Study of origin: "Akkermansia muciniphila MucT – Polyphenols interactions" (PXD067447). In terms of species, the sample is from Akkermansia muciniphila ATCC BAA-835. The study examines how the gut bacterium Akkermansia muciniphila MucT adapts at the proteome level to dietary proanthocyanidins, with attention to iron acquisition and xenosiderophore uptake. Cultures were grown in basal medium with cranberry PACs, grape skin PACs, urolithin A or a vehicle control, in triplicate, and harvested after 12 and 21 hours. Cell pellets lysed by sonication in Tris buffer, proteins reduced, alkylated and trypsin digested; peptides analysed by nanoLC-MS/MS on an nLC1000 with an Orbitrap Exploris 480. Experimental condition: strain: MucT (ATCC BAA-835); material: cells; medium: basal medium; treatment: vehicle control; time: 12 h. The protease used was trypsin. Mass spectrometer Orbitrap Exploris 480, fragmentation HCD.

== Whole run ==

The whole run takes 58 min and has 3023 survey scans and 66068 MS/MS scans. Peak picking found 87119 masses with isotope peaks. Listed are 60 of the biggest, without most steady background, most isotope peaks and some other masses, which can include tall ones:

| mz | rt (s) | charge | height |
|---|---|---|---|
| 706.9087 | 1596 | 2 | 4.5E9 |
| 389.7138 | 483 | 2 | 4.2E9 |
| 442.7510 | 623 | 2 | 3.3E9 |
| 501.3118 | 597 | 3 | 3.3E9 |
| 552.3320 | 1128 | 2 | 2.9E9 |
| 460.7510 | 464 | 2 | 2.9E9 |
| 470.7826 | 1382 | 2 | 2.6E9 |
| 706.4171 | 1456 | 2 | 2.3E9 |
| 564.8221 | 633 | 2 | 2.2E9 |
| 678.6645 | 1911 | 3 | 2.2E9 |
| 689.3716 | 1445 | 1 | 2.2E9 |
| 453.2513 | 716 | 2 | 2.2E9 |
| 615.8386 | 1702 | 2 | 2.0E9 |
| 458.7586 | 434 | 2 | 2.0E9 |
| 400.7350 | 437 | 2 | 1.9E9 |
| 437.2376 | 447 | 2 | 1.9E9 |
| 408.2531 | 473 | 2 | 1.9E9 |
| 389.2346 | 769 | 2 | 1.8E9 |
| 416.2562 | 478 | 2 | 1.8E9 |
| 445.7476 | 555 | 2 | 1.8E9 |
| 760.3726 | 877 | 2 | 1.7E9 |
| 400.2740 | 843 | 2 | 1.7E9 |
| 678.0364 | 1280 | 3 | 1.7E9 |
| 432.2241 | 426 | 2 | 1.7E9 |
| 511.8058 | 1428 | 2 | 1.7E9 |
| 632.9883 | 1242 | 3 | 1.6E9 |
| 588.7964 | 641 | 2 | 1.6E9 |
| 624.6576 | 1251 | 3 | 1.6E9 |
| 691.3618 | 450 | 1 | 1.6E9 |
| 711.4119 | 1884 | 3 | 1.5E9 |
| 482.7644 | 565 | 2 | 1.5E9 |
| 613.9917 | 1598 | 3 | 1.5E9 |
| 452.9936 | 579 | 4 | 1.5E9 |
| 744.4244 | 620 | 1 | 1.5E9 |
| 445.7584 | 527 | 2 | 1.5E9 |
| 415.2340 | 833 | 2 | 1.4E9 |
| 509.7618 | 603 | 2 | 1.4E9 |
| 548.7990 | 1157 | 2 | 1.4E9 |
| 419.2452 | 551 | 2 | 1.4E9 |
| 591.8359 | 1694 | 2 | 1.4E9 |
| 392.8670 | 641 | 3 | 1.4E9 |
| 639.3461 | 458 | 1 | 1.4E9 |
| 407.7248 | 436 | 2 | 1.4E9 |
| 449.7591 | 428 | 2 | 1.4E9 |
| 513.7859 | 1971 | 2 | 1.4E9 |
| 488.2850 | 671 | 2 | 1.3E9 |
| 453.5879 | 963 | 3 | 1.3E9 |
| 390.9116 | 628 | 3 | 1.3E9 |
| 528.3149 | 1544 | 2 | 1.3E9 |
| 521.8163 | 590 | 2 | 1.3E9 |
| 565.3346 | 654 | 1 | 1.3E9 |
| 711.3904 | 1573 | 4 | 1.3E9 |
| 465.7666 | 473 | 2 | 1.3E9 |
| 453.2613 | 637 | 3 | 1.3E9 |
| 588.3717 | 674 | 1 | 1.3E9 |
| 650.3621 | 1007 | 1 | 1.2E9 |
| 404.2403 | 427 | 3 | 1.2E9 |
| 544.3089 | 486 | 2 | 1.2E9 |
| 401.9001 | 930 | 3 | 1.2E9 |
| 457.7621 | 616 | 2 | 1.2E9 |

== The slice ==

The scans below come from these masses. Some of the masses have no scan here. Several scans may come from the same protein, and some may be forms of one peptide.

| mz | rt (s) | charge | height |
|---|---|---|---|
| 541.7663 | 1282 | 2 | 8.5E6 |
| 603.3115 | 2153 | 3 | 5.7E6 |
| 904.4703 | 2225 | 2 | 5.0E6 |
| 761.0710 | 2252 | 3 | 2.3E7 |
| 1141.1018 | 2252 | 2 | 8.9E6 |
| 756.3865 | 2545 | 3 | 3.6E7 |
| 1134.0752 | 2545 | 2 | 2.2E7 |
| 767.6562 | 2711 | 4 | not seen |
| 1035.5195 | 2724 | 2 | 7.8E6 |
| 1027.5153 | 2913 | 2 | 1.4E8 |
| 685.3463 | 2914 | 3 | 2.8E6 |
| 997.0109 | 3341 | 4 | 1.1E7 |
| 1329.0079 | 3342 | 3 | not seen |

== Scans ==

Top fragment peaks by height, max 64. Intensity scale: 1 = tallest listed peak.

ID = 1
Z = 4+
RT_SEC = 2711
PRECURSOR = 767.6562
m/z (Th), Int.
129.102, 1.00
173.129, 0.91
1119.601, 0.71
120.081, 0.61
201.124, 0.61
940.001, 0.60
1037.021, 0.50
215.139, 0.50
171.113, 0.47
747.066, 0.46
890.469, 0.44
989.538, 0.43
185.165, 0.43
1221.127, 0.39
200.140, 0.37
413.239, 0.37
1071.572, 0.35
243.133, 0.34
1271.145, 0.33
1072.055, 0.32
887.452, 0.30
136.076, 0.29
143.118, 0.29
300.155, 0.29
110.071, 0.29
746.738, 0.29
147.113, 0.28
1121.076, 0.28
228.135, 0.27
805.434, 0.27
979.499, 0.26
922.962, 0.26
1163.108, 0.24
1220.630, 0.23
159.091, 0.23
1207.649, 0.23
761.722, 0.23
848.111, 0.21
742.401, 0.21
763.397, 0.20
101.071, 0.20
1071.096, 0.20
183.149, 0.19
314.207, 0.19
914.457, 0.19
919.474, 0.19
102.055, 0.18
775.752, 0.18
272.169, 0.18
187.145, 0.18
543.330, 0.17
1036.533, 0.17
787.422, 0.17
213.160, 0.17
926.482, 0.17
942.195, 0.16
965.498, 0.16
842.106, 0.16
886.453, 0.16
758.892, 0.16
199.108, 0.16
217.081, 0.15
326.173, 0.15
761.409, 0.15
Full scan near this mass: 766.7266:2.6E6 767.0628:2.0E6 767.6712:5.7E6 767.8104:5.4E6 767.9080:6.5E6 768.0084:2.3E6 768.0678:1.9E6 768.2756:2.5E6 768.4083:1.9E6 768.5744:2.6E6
First choice: IGIEITDSPYVVTNMRIMTKMGEQVLK via the M+1 peak [medium]; alternatively IGIEITDSPYVVVNM(ox)RIMTKMGENVLK via the M+1 peak [very low]
Another sequence also explains some of the peaks.
Source protein: Phosphoenolpyruvate carboxykinase [GTP] (pckG, B2URF0), if the peptide is right
Fragment annotation, assuming the first: y1-H2O at 129.102 | y19^2+ at 1119.601 | y16^2+ at 940.001 | b2 at 171.113 | y19^3+ M+1 at 747.066 | y15^2+ at 890.469 | y17^2+ at 989.538 | y21^2+ M+1 at 1221.127 | b4 at 413.239 | y22^2+ at 1271.145 | immonium Y at 136.076 | a2 at 143.118 | int. GIE at 300.155 | y19^3+ at 746.738 | y1 at 147.113 | y20^2+ at 1163.108 | y21^2+ at 1220.630 | b7 at 742.401 | immonium Q at 101.071 | immonium E at 102.055 | y20^3+ at 775.752 | b9 at 926.482 | b16-H2O^2+ at 886.453

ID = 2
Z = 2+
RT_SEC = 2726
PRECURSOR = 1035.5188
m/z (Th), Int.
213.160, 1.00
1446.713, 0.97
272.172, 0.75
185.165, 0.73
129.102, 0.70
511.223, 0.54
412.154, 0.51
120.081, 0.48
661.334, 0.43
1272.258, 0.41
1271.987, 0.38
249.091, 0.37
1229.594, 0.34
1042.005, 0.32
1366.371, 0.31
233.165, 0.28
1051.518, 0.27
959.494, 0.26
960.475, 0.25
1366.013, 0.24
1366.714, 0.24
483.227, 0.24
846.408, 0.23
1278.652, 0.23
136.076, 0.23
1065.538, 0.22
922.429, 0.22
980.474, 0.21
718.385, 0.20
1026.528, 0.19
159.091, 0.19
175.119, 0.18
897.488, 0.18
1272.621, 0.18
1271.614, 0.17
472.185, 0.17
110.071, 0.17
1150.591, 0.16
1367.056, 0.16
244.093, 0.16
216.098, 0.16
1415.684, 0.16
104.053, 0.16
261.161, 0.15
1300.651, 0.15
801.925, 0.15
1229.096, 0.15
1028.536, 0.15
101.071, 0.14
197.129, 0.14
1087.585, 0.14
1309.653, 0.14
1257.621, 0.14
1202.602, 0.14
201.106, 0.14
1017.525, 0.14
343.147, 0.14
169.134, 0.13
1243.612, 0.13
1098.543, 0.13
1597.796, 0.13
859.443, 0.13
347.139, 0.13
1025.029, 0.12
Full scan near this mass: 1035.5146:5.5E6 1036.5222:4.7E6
First choice: TM(ox)YVIPFC(pam)MGPLDSPLAK [very low]
Source protein: Phosphoenolpyruvate carboxykinase [GTP] (pckG, B2URF0), if the peptide is right
Fragment annotation: y13 at 1446.713 | y1-H2O at 129.102 | b4 at 511.223 | b3 at 412.154 | immonium F at 120.081 | b2 at 249.091 | a4 at 483.227 | immonium Y at 136.076 | y9 at 897.488 | immonium M at 104.053 | y10 at 1028.536 | y11 at 1202.602

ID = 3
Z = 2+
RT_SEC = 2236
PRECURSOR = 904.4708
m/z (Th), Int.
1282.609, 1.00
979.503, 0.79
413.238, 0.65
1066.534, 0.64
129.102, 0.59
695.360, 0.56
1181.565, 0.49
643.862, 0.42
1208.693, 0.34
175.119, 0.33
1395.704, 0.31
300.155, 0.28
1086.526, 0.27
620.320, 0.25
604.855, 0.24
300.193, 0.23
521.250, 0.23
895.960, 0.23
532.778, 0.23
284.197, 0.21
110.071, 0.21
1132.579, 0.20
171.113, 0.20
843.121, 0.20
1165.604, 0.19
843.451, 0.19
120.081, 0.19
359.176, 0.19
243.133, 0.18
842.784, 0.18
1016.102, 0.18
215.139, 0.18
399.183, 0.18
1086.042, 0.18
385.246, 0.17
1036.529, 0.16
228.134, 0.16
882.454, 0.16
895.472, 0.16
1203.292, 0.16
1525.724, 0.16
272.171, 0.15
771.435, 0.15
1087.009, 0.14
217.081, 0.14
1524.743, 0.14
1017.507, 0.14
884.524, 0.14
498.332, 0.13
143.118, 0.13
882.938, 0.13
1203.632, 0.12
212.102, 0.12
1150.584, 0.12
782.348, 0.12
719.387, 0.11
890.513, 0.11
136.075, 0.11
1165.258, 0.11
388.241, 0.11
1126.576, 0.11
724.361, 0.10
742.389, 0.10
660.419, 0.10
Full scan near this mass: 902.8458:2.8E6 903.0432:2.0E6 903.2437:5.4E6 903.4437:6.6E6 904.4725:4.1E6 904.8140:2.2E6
First choice: IGIEITDSPYVVTNMR [high]
Source protein: Phosphoenolpyruvate carboxykinase [GTP] (pckG, B2URF0)
Fragment annotation: y11 at 1282.609 | y8 at 979.503 | b4 at 413.238 | y9 at 1066.534 | y10 at 1181.565 | y1 at 175.119 | y12 at 1395.704 | int. GIE at 300.155 | y5 at 620.320 | int. VVT at 300.193 | y4 at 521.250 | precursor-NH3^2+ at 895.960 | b3 at 284.197 | b2 at 171.113 | int. IE at 243.133 | int. IT at 215.139 | a4 at 385.246 | y7 at 882.454 | int. TD at 217.081 | y13 at 1524.743 | a2 at 143.118 | y6 at 719.387 | immonium Y at 136.075

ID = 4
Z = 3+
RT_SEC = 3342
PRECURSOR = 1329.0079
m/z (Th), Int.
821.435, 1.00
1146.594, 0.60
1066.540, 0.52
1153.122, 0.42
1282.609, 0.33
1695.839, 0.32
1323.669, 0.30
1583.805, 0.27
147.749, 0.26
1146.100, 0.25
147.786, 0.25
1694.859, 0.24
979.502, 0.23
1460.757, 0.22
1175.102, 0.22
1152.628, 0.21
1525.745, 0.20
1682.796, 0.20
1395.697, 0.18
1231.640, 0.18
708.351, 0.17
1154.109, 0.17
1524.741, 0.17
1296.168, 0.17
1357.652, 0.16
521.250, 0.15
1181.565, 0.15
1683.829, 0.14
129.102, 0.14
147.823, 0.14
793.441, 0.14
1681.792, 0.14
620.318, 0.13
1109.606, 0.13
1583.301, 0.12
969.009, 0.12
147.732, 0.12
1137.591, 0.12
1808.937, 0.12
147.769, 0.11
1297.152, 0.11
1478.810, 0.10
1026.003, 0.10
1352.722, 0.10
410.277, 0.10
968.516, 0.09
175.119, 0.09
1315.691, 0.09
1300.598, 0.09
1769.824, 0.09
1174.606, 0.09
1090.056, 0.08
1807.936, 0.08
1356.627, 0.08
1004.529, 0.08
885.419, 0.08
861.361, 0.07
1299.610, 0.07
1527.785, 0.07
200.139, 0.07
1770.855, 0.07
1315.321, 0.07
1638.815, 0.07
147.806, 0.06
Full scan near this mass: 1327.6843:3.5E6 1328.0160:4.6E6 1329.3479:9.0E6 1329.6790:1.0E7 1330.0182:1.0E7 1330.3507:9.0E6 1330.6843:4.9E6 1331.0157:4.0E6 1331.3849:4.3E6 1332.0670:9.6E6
Relative to scan 3, the neutral mass is about 2177.07 Da heavier. Recurring here: scan 3's y4, y5, y8, y9, y10, y11, y12 and y13.
First choice: GRTMYVIPFCMGPLDSPLAKIGIEITDSPYVVTNMR [high]
Source protein: Phosphoenolpyruvate carboxykinase [GTP] (pckG, B2URF0)
Fragment annotation: b7 at 821.435 | b21^2+ M+1 at 1146.594 | y9 at 1066.540 | y21^2+ M+1 at 1153.122 | y11 at 1282.609 | b21^2+ at 1146.100 | y15 at 1694.859 | y8 at 979.502 | b22^2+ M+1 at 1175.102 | y21^2+ at 1152.628 | y28-NH3^2+ at 1525.745 | b15 M+1 at 1682.796 | y12 at 1395.697 | b6 at 708.351 | y13 at 1524.741 | y4 at 521.250 | y10 at 1181.565 | a7 at 793.441 | b15 at 1681.792 | y5 at 620.318 | y17^2+ M+1 at 969.009 | b21-NH3^2+ at 1137.591 | y16 M+1 at 1808.937 | int. PLAK at 410.277 | y17^2+ at 968.516 | y1 at 175.119 | b22^2+ at 1174.606 | y16 at 1807.936 | b12 at 1356.627 | b11 at 1299.610 | int. AK at 200.139

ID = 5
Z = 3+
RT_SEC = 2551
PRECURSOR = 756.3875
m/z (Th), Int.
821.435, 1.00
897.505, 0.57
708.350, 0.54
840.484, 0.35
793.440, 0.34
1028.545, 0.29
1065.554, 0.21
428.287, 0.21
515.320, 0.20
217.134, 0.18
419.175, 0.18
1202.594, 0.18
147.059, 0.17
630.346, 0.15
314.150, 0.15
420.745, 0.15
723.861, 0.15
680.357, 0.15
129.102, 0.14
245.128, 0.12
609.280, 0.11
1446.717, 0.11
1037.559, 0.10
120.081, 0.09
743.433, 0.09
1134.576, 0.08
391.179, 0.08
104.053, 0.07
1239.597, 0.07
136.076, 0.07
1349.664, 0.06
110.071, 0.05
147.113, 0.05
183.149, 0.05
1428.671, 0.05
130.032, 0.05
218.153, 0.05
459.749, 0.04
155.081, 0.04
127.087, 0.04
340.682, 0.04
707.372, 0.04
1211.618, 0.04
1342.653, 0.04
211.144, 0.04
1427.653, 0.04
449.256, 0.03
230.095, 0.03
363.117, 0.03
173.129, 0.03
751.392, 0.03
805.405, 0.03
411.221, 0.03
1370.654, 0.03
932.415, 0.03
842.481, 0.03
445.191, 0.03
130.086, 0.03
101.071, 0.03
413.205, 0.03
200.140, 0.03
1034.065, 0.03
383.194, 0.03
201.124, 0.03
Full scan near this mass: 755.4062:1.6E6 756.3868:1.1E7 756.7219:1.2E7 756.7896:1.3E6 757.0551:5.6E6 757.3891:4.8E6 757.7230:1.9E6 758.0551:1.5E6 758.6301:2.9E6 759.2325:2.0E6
First choice: GRTMYVIPFC(pam)MGPLDSPLAK [fairly high]
Source protein: Phosphoenolpyruvate carboxykinase [GTP] (pckG, B2URF0)
Fragment annotation: b7 at 821.435 | y9 at 897.505 | b6 at 708.350 | y8 at 840.484 | a7 at 793.440 | y10 at 1028.545 | b9 at 1065.554 | y4 at 428.287 | y5 at 515.320 | int. PF-CO at 217.134 | int. PFC(pam) at 419.175 | y11 at 1202.594 | y6 at 630.346 | y8^2+ at 420.745 | y13^2+ at 723.861 | a6 at 680.357 | y1-H2O at 129.102 | int. PF at 245.128 | b5 at 609.280 | y13 at 1446.717 | a9 at 1037.559 | immonium F at 120.081 | y7 at 743.433 | immonium M at 104.053 | b10 at 1239.597 | immonium Y at 136.076 | y12 at 1349.664 | y1 at 147.113 | int. IP-CO at 183.149 | y2 at 218.153 | b8^2+ at 459.749 | int. GP at 155.081 | int. GP-CO at 127.087 | a11 at 1342.653 | int. IP at 211.144 | b12 at 1427.653 | y9^2+ at 449.256 | int. C(pam)MG at 363.117 | b7^2+ at 411.221 | b11 at 1370.654 | y1-NH3 at 130.086 | int. PLDS at 413.205 | y2-H2O at 200.140 | int. GPLD at 383.194 | y2-NH3 at 201.124

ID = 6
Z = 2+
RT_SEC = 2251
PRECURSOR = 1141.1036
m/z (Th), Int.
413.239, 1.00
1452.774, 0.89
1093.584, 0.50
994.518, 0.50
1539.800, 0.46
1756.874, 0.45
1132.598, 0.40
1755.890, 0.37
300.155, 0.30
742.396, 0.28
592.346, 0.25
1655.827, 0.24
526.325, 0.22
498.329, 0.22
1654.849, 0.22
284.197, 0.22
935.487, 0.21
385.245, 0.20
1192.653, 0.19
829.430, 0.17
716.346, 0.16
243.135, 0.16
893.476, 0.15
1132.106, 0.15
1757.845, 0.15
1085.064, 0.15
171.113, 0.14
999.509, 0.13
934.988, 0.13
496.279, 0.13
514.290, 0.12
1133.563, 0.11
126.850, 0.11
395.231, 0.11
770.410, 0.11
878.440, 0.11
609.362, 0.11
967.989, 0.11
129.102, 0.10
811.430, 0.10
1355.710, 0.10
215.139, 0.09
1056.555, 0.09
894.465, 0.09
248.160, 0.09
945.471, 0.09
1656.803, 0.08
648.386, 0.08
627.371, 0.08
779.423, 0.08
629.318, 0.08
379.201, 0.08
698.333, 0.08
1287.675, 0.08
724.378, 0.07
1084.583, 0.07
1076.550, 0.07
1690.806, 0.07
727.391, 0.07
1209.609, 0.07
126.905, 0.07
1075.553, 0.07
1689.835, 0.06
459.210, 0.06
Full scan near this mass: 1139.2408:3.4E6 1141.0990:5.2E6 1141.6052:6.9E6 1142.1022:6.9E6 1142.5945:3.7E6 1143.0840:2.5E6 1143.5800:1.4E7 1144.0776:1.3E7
Compared with scan 3, the neutral mass is about 473.27 Da heavier. Recurring here: scan 3's b2, b3 and b4. Shifted by that mass: that scan's y1 to 648.386 (y5 here), y4 to 994.518 (y8 here), y5 to 1093.584 (y9 here), y6 to 1192.653 (y10 here), y7 to 1355.710 (y11 here).
First choice: IGIEITDSPYVVTNMRIMTK [high]
Source protein: Phosphoenolpyruvate carboxykinase [GTP] (pckG, B2URF0)
Fragment annotation: b4 at 413.239 | y12 at 1452.774 | y9 at 1093.584 | y8 at 994.518 | y13 at 1539.800 | precursor-NH3^2+ at 1132.598 | y15 at 1755.890 | int. GIE at 300.155 | b7 at 742.396 | b5 at 526.325 | a5 at 498.329 | y14 at 1654.849 | b3 at 284.197 | y16^2+ M+1 at 935.487 | a4 at 385.245 | y10 at 1192.653 | b8 at 829.430 | int. IE at 243.135 | y7 at 893.476 | precursor-H2O^2+ at 1132.106 | b2 at 171.113 | y17^2+ at 999.509 | y16^2+ at 934.988 | b4-H2O at 395.231 | y13^2+ at 770.410 | y15^2+ at 878.440 | b6-H2O at 609.362 | y1-H2O at 129.102 | b8-H2O at 811.430 | y11 at 1355.710 | int. IT at 215.139 | y2 at 248.160 | y5 at 648.386 | b6 at 627.371 | y6 at 779.423 | y3 at 379.201 | b12 at 1287.675 | b7-H2O at 724.378 | y9-NH3 at 1076.550 | y19-H2O^2+ at 1075.553 | int. EITD at 459.210

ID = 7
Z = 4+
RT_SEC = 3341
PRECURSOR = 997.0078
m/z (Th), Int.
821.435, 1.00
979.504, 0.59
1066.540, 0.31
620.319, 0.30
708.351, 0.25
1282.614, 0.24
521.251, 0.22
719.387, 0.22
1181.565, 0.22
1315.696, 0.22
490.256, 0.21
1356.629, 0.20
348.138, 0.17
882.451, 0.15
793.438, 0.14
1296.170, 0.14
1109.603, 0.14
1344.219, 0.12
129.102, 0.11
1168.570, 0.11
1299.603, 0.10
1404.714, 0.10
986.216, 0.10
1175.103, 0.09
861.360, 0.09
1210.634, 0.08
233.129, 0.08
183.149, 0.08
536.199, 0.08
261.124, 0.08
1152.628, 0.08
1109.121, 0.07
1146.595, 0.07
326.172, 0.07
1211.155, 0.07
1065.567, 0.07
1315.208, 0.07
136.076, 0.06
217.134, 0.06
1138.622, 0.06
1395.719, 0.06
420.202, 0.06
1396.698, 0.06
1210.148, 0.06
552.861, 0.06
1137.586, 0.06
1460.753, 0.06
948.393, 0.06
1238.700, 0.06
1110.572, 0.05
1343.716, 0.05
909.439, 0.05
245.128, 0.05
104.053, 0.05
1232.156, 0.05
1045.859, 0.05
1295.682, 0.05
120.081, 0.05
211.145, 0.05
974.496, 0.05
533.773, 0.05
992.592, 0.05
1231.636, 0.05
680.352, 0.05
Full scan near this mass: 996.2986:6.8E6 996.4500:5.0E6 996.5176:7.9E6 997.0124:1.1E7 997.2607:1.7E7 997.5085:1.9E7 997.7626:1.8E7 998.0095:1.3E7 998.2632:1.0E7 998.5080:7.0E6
The same neutral mass as scan 4, in a different charge state and at about the same time. Shared peaks include scan 4's b12, y4, y5, y8, y9, y10, y11 and y21^2+.
First choice: GRTMYVIPFCMGPLDSPLAKIGIEITDSPYVVTNMR [high]
Source protein: Phosphoenolpyruvate carboxykinase [GTP] (pckG, B2URF0)
Fragment annotation: b7 at 821.435 | y8 at 979.504 | y9 at 1066.540 | y5 at 620.319 | b6 at 708.351 | y11 at 1282.614 | y4 at 521.251 | y6 at 719.387 | y10 at 1181.565 | y8^2+ at 490.256 | b12 at 1356.629 | int. PFC at 348.138 | y7 at 882.451 | a7 at 793.438 | y25^2+ M+1 at 1344.219 | b10 at 1168.570 | b11 at 1299.603 | int. PY-CO at 233.129 | int. IP-CO at 183.149 | int. PFCMG at 536.199 | int. PY at 261.124 | y21^2+ at 1152.628 | int. PLD at 326.172 | b9 at 1065.567 | y24^2+ at 1315.208 | immonium Y at 136.076 | int. PF-CO at 217.134 | y3 at 420.202 | y22^2+ at 1210.148 | b21-NH3^2+ at 1137.586 | y27^2+ at 1460.753 | y25^2+ at 1343.716 | int. PF at 245.128 | immonium M at 104.053 | b24^2+ at 1295.682 | immonium F at 120.081 | int. IP at 211.145 | y9^2+ at 533.773 | a6 at 680.352

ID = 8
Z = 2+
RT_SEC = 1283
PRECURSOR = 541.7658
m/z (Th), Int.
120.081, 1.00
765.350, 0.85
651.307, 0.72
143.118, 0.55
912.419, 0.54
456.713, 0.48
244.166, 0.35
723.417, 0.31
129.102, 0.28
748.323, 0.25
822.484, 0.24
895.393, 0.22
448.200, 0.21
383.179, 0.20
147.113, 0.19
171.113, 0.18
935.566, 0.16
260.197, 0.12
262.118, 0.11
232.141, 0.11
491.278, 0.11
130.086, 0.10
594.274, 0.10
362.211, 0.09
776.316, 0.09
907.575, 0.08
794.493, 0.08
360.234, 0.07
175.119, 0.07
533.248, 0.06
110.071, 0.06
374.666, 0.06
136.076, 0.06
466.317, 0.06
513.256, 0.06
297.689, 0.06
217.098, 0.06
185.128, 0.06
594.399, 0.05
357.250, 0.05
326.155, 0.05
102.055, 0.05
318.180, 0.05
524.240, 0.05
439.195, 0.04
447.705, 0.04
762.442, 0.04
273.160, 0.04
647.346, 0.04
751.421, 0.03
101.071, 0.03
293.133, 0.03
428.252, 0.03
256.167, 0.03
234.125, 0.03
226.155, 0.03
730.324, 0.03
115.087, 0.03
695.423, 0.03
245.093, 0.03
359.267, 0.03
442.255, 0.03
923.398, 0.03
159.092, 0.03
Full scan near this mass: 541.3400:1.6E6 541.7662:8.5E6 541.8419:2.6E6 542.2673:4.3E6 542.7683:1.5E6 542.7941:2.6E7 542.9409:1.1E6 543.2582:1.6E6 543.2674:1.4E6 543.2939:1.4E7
First choice: GLFNGCMKGR [high]
Source protein: Phosphoenolpyruvate carboxykinase [GTP] (pckG, B2URF0)
Fragment annotation: immonium F at 120.081 | y7 at 765.350 | y6 at 651.307 | a2 at 143.118 | y8 at 912.419 | y8^2+ at 456.713 | y7-NH3 at 748.323 | y8-NH3 at 895.393 | y8-NH3^2+ at 448.200 | y7^2+ at 383.179 | b2 at 171.113 | int. FN at 262.118 | y2 at 232.141 | y4 at 491.278 | y3 at 360.234 | y1 at 175.119 | precursor-NH3^2+ at 533.248 | y7-NH3^2+ at 374.666 | y9^2+ at 513.256 | y6^2+ at 326.155 | b3 at 318.180 | int. FN-CO at 234.125
Likely also present: RLPVQEVLK, charge 2, m/z 541.34; its peaks: y1 at 147.113 | y2 at 260.197 | y3 at 359.267 | b4 at 466.317 | b6 at 723.417 | b7 at 822.484 | b8 at 935.566

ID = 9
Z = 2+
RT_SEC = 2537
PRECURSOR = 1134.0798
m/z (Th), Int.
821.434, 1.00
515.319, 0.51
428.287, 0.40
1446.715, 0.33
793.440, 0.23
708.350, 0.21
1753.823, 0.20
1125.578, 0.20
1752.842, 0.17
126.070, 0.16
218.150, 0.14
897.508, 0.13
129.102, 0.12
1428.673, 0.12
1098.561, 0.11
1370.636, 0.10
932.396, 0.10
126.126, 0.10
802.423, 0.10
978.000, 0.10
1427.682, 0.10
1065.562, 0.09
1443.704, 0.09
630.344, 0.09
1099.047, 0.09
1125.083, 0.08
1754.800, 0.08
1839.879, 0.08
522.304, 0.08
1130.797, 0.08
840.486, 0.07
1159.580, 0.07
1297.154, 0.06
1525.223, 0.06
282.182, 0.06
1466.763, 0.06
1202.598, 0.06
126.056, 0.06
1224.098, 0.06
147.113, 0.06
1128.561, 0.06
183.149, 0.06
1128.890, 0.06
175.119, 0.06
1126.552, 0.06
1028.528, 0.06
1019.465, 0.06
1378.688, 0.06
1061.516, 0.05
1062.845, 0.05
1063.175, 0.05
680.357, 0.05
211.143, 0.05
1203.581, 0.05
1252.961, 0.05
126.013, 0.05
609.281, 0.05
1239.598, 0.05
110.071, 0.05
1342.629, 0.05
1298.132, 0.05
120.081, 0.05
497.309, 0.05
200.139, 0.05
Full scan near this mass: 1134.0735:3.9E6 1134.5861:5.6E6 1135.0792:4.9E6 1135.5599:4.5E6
The same neutral mass as scan 5, at another charge and at about the same time. The peaks in common include scan 5's y4, y5, y6, y8, y9, y10, y11 and y13.
First choice: GRTMYVIPFC(pam)MGPLDSPLAK [fairly high]
Source protein: Phosphoenolpyruvate carboxykinase [GTP] (pckG, B2URF0)
Fragment annotation: b7 at 821.434 | y5 at 515.319 | y4 at 428.287 | y13 at 1446.715 | a7 at 793.440 | b6 at 708.350 | precursor-NH3^2+ at 1125.578 | b15 at 1752.842 | y2 at 218.150 | y9 at 897.508 | y1-H2O at 129.102 | y13-H2O at 1428.673 | b11 at 1370.636 | b12 at 1427.682 | b9 at 1065.562 | y6 at 630.344 | precursor-H2O^2+ at 1125.083 | b16 at 1839.879 | y8 at 840.486 | int. PLA at 282.182 | y11 at 1202.598 | y1 at 147.113 | int. IP-CO at 183.149 | y10 at 1028.528 | a6 at 680.357 | int. IP at 211.143 | b5 at 609.281 | b10 at 1239.598 | immonium F at 120.081 | y5-H2O at 497.309 | y2-H2O at 200.139

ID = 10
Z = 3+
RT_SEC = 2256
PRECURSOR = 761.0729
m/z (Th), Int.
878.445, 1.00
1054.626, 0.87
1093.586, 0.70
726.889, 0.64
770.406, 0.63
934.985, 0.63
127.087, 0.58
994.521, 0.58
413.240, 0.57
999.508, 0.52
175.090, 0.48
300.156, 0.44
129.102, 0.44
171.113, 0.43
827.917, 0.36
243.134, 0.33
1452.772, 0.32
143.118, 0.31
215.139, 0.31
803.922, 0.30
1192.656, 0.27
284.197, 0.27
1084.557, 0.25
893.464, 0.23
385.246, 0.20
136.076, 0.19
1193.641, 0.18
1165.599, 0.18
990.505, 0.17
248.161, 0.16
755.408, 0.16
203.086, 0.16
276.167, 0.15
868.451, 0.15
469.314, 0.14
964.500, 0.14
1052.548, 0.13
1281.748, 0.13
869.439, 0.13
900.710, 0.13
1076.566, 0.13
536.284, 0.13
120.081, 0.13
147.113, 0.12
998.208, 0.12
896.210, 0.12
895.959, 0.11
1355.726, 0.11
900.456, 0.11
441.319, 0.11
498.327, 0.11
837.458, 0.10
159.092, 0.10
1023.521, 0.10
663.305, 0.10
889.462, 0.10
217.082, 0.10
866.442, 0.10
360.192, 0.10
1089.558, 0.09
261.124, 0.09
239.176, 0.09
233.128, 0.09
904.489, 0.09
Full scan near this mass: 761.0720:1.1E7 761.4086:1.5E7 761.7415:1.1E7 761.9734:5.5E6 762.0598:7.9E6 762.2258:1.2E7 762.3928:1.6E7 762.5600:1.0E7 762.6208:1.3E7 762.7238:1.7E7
Same neutral mass as scan 6, in a different charge state and at about the same time. Shared peaks include scan 6's y9, y10, y11, y12, y13^2+, y15^2+, y16^2+ and y17^2+.
First choice: IGIEITDSPYVVTNMRIMTK [high]
Source protein: Phosphoenolpyruvate carboxykinase [GTP] (pckG, B2URF0)
Fragment annotation: y15^2+ at 878.445 | y9 at 1093.586 | y12^2+ at 726.889 | y13^2+ at 770.406 | y16^2+ at 934.985 | y8 at 994.521 | b4 at 413.240 | y17^2+ at 999.508 | int. GIE at 300.156 | y1-H2O at 129.102 | b2 at 171.113 | y14^2+ at 827.917 | int. IE at 243.134 | y12 at 1452.772 | a2 at 143.118 | int. IT at 215.139 | y10 at 1192.656 | b3 at 284.197 | y19^2+ at 1084.557 | y7 at 893.464 | a4 at 385.246 | immonium Y at 136.076 | y17-H2O^2+ at 990.505 | y2 at 248.161 | y15-H2O^2+ at 869.439 | y9-NH3 at 1076.566 | y1 at 147.113 | y11 at 1355.726 | int. TD at 217.082 | int. PYV at 360.192 | int. PY at 261.124 | int. PY-CO at 233.128

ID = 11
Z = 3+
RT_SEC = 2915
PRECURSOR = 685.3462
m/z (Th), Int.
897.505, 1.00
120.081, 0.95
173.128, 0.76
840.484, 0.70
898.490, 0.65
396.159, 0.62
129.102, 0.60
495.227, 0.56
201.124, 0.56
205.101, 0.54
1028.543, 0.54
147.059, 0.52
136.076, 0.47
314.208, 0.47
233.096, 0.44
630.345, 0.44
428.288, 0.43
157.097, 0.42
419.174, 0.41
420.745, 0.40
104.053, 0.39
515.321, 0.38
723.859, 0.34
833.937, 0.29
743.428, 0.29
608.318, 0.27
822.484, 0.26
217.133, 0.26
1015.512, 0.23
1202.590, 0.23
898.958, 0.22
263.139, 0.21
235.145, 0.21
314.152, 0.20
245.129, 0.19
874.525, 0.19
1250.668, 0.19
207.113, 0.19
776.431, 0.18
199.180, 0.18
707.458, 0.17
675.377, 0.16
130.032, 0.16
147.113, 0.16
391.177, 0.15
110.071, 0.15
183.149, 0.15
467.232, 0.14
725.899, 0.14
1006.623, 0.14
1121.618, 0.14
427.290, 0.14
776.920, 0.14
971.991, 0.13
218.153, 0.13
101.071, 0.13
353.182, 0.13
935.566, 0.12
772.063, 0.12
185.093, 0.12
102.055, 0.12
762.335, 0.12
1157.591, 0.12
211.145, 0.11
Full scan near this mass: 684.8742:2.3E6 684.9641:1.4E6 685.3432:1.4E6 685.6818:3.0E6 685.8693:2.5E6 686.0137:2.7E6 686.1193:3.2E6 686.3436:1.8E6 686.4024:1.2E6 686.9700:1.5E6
Relative to scan 5, this peptide measures about 213.12 Da lighter. The peaks in common include that scan's y6, y7, y8, y8^2+, y9, y10, y11 and y13^2+. Shifted by that mass: that scan's b5 to 396.159 (b3 here), b6 to 495.227 (b4 here), b7 to 608.318 (b5 here).
First choice: TMYVIPFC(pam)MGPLDSPLAK [fairly high]
Source protein: Phosphoenolpyruvate carboxykinase [GTP] (pckG, B2URF0)
Fragment annotation: y9 at 897.505 | immonium F at 120.081 | y8 at 840.484 | b3 at 396.159 | y1-H2O at 129.102 | b4 at 495.227 | y2-NH3 at 201.124 | a2 at 205.101 | y10 at 1028.543 | immonium Y at 136.076 | y3-NH3 at 314.208 | b2 at 233.096 | y6 at 630.345 | y4 at 428.288 | int. SP-CO at 157.097 | int. PFC(pam) at 419.174 | y8^2+ at 420.745 | immonium M at 104.053 | y5 at 515.321 | y13^2+ at 723.859 | y7 at 743.428 | b5 at 608.318 | int. PF-CO at 217.133 | y11 at 1202.590 | int. YV at 263.139 | int. YV-CO at 235.145 | int. PF at 245.129 | y1 at 147.113 | int. IP-CO at 183.149 | a4 at 467.232 | y2 at 218.153 | int. SP at 185.093 | int. IP at 211.145

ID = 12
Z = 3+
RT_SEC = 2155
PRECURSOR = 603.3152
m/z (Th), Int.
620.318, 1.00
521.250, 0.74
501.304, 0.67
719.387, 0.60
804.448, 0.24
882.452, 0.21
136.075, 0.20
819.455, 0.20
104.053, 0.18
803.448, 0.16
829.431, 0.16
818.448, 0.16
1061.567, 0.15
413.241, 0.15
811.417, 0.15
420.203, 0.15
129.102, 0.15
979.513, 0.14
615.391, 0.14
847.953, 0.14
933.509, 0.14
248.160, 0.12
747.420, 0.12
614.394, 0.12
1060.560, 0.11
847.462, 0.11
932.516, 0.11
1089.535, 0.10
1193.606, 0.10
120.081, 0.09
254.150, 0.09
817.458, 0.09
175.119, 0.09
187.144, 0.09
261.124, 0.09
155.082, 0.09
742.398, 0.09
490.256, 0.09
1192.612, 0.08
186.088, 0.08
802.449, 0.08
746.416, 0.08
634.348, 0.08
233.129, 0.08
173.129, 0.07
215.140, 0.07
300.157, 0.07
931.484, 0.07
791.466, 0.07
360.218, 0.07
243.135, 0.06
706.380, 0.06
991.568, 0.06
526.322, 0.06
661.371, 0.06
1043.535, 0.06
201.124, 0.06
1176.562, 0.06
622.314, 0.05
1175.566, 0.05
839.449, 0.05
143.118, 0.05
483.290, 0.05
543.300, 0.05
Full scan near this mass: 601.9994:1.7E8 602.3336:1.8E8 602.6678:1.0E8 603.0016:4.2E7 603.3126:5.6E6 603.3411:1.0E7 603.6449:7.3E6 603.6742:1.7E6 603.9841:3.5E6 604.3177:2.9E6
Same neutral mass as scan 3, at another charge. Shared peaks include scan 3's b4, y1, y4, y5, y6, y7 and y8.
First choice: IGIEITDSPYVVTNMR [high]
Source protein: Phosphoenolpyruvate carboxykinase [GTP] (pckG, B2URF0)
Fragment annotation: y5 at 620.318 | y4 at 521.250 | y6 at 719.387 | y7 at 882.452 | immonium Y at 136.075 | immonium M at 104.053 | b8 at 829.431 | b4 at 413.241 | b8-H2O at 811.417 | y3 at 420.203 | y8 at 979.513 | y1 at 175.119 | int. IT-CO at 187.144 | int. PY at 261.124 | b7 at 742.398 | y8^2+ at 490.256 | int. PY-CO at 233.129 | int. IT at 215.140 | int. GIE at 300.157 | int. IE at 243.135 | b5 at 526.322 | a2 at 143.118
Likely also present: ISFRELANAGMIPGVTK, charge 3, m/z 602.00; its peaks: b2 at 201.124 | y2 at 248.160 | y5 at 501.304 | b6 at 746.416 | y8 at 802.449 | b7 at 817.458

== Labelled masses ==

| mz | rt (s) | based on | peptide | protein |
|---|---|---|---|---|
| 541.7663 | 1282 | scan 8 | GLFNGCMKGR | pckG |
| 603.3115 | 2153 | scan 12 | IGIEITDSPYVVTNMR | pckG |
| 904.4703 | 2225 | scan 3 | IGIEITDSPYVVTNMR | pckG |
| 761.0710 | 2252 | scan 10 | IGIEITDSPYVVTNMRIMTK | pckG |
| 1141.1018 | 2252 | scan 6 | IGIEITDSPYVVTNMRIMTK | pckG |
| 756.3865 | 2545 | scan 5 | GRTMYVIPFC(pam)MGPLDSPLAK | pckG |
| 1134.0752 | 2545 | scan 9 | GRTMYVIPFC(pam)MGPLDSPLAK | pckG |
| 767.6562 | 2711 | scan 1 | IGIEITDSPYVVTNMRIMTKMGEQVLK via the M+1 peak (uncertain) | pckG, if the peptide is right |
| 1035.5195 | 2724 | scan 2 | TM(ox)YVIPFC(pam)MGPLDSPLAK (only a guess) | pckG, if the peptide is right |
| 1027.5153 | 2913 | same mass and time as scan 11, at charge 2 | TMYVIPFC(pam)MGPLDSPLAK | pckG |
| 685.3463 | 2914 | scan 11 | TMYVIPFC(pam)MGPLDSPLAK | pckG |
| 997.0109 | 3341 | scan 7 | GRTMYVIPFCMGPLDSPLAKIGIEITDSPYVVTNMR | pckG |
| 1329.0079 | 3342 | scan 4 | GRTMYVIPFCMGPLDSPLAKIGIEITDSPYVVTNMR | pckG |

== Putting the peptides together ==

- Scans 3, 4, 5, 6, 7, 8, 9, 10, 11 and 12: 6 peptides of Phosphoenolpyruvate carboxykinase [GTP] (pckG, B2URF0). These scans cover residues 103-150 of its 608 residues. Scans 1 and 2 may belong here too.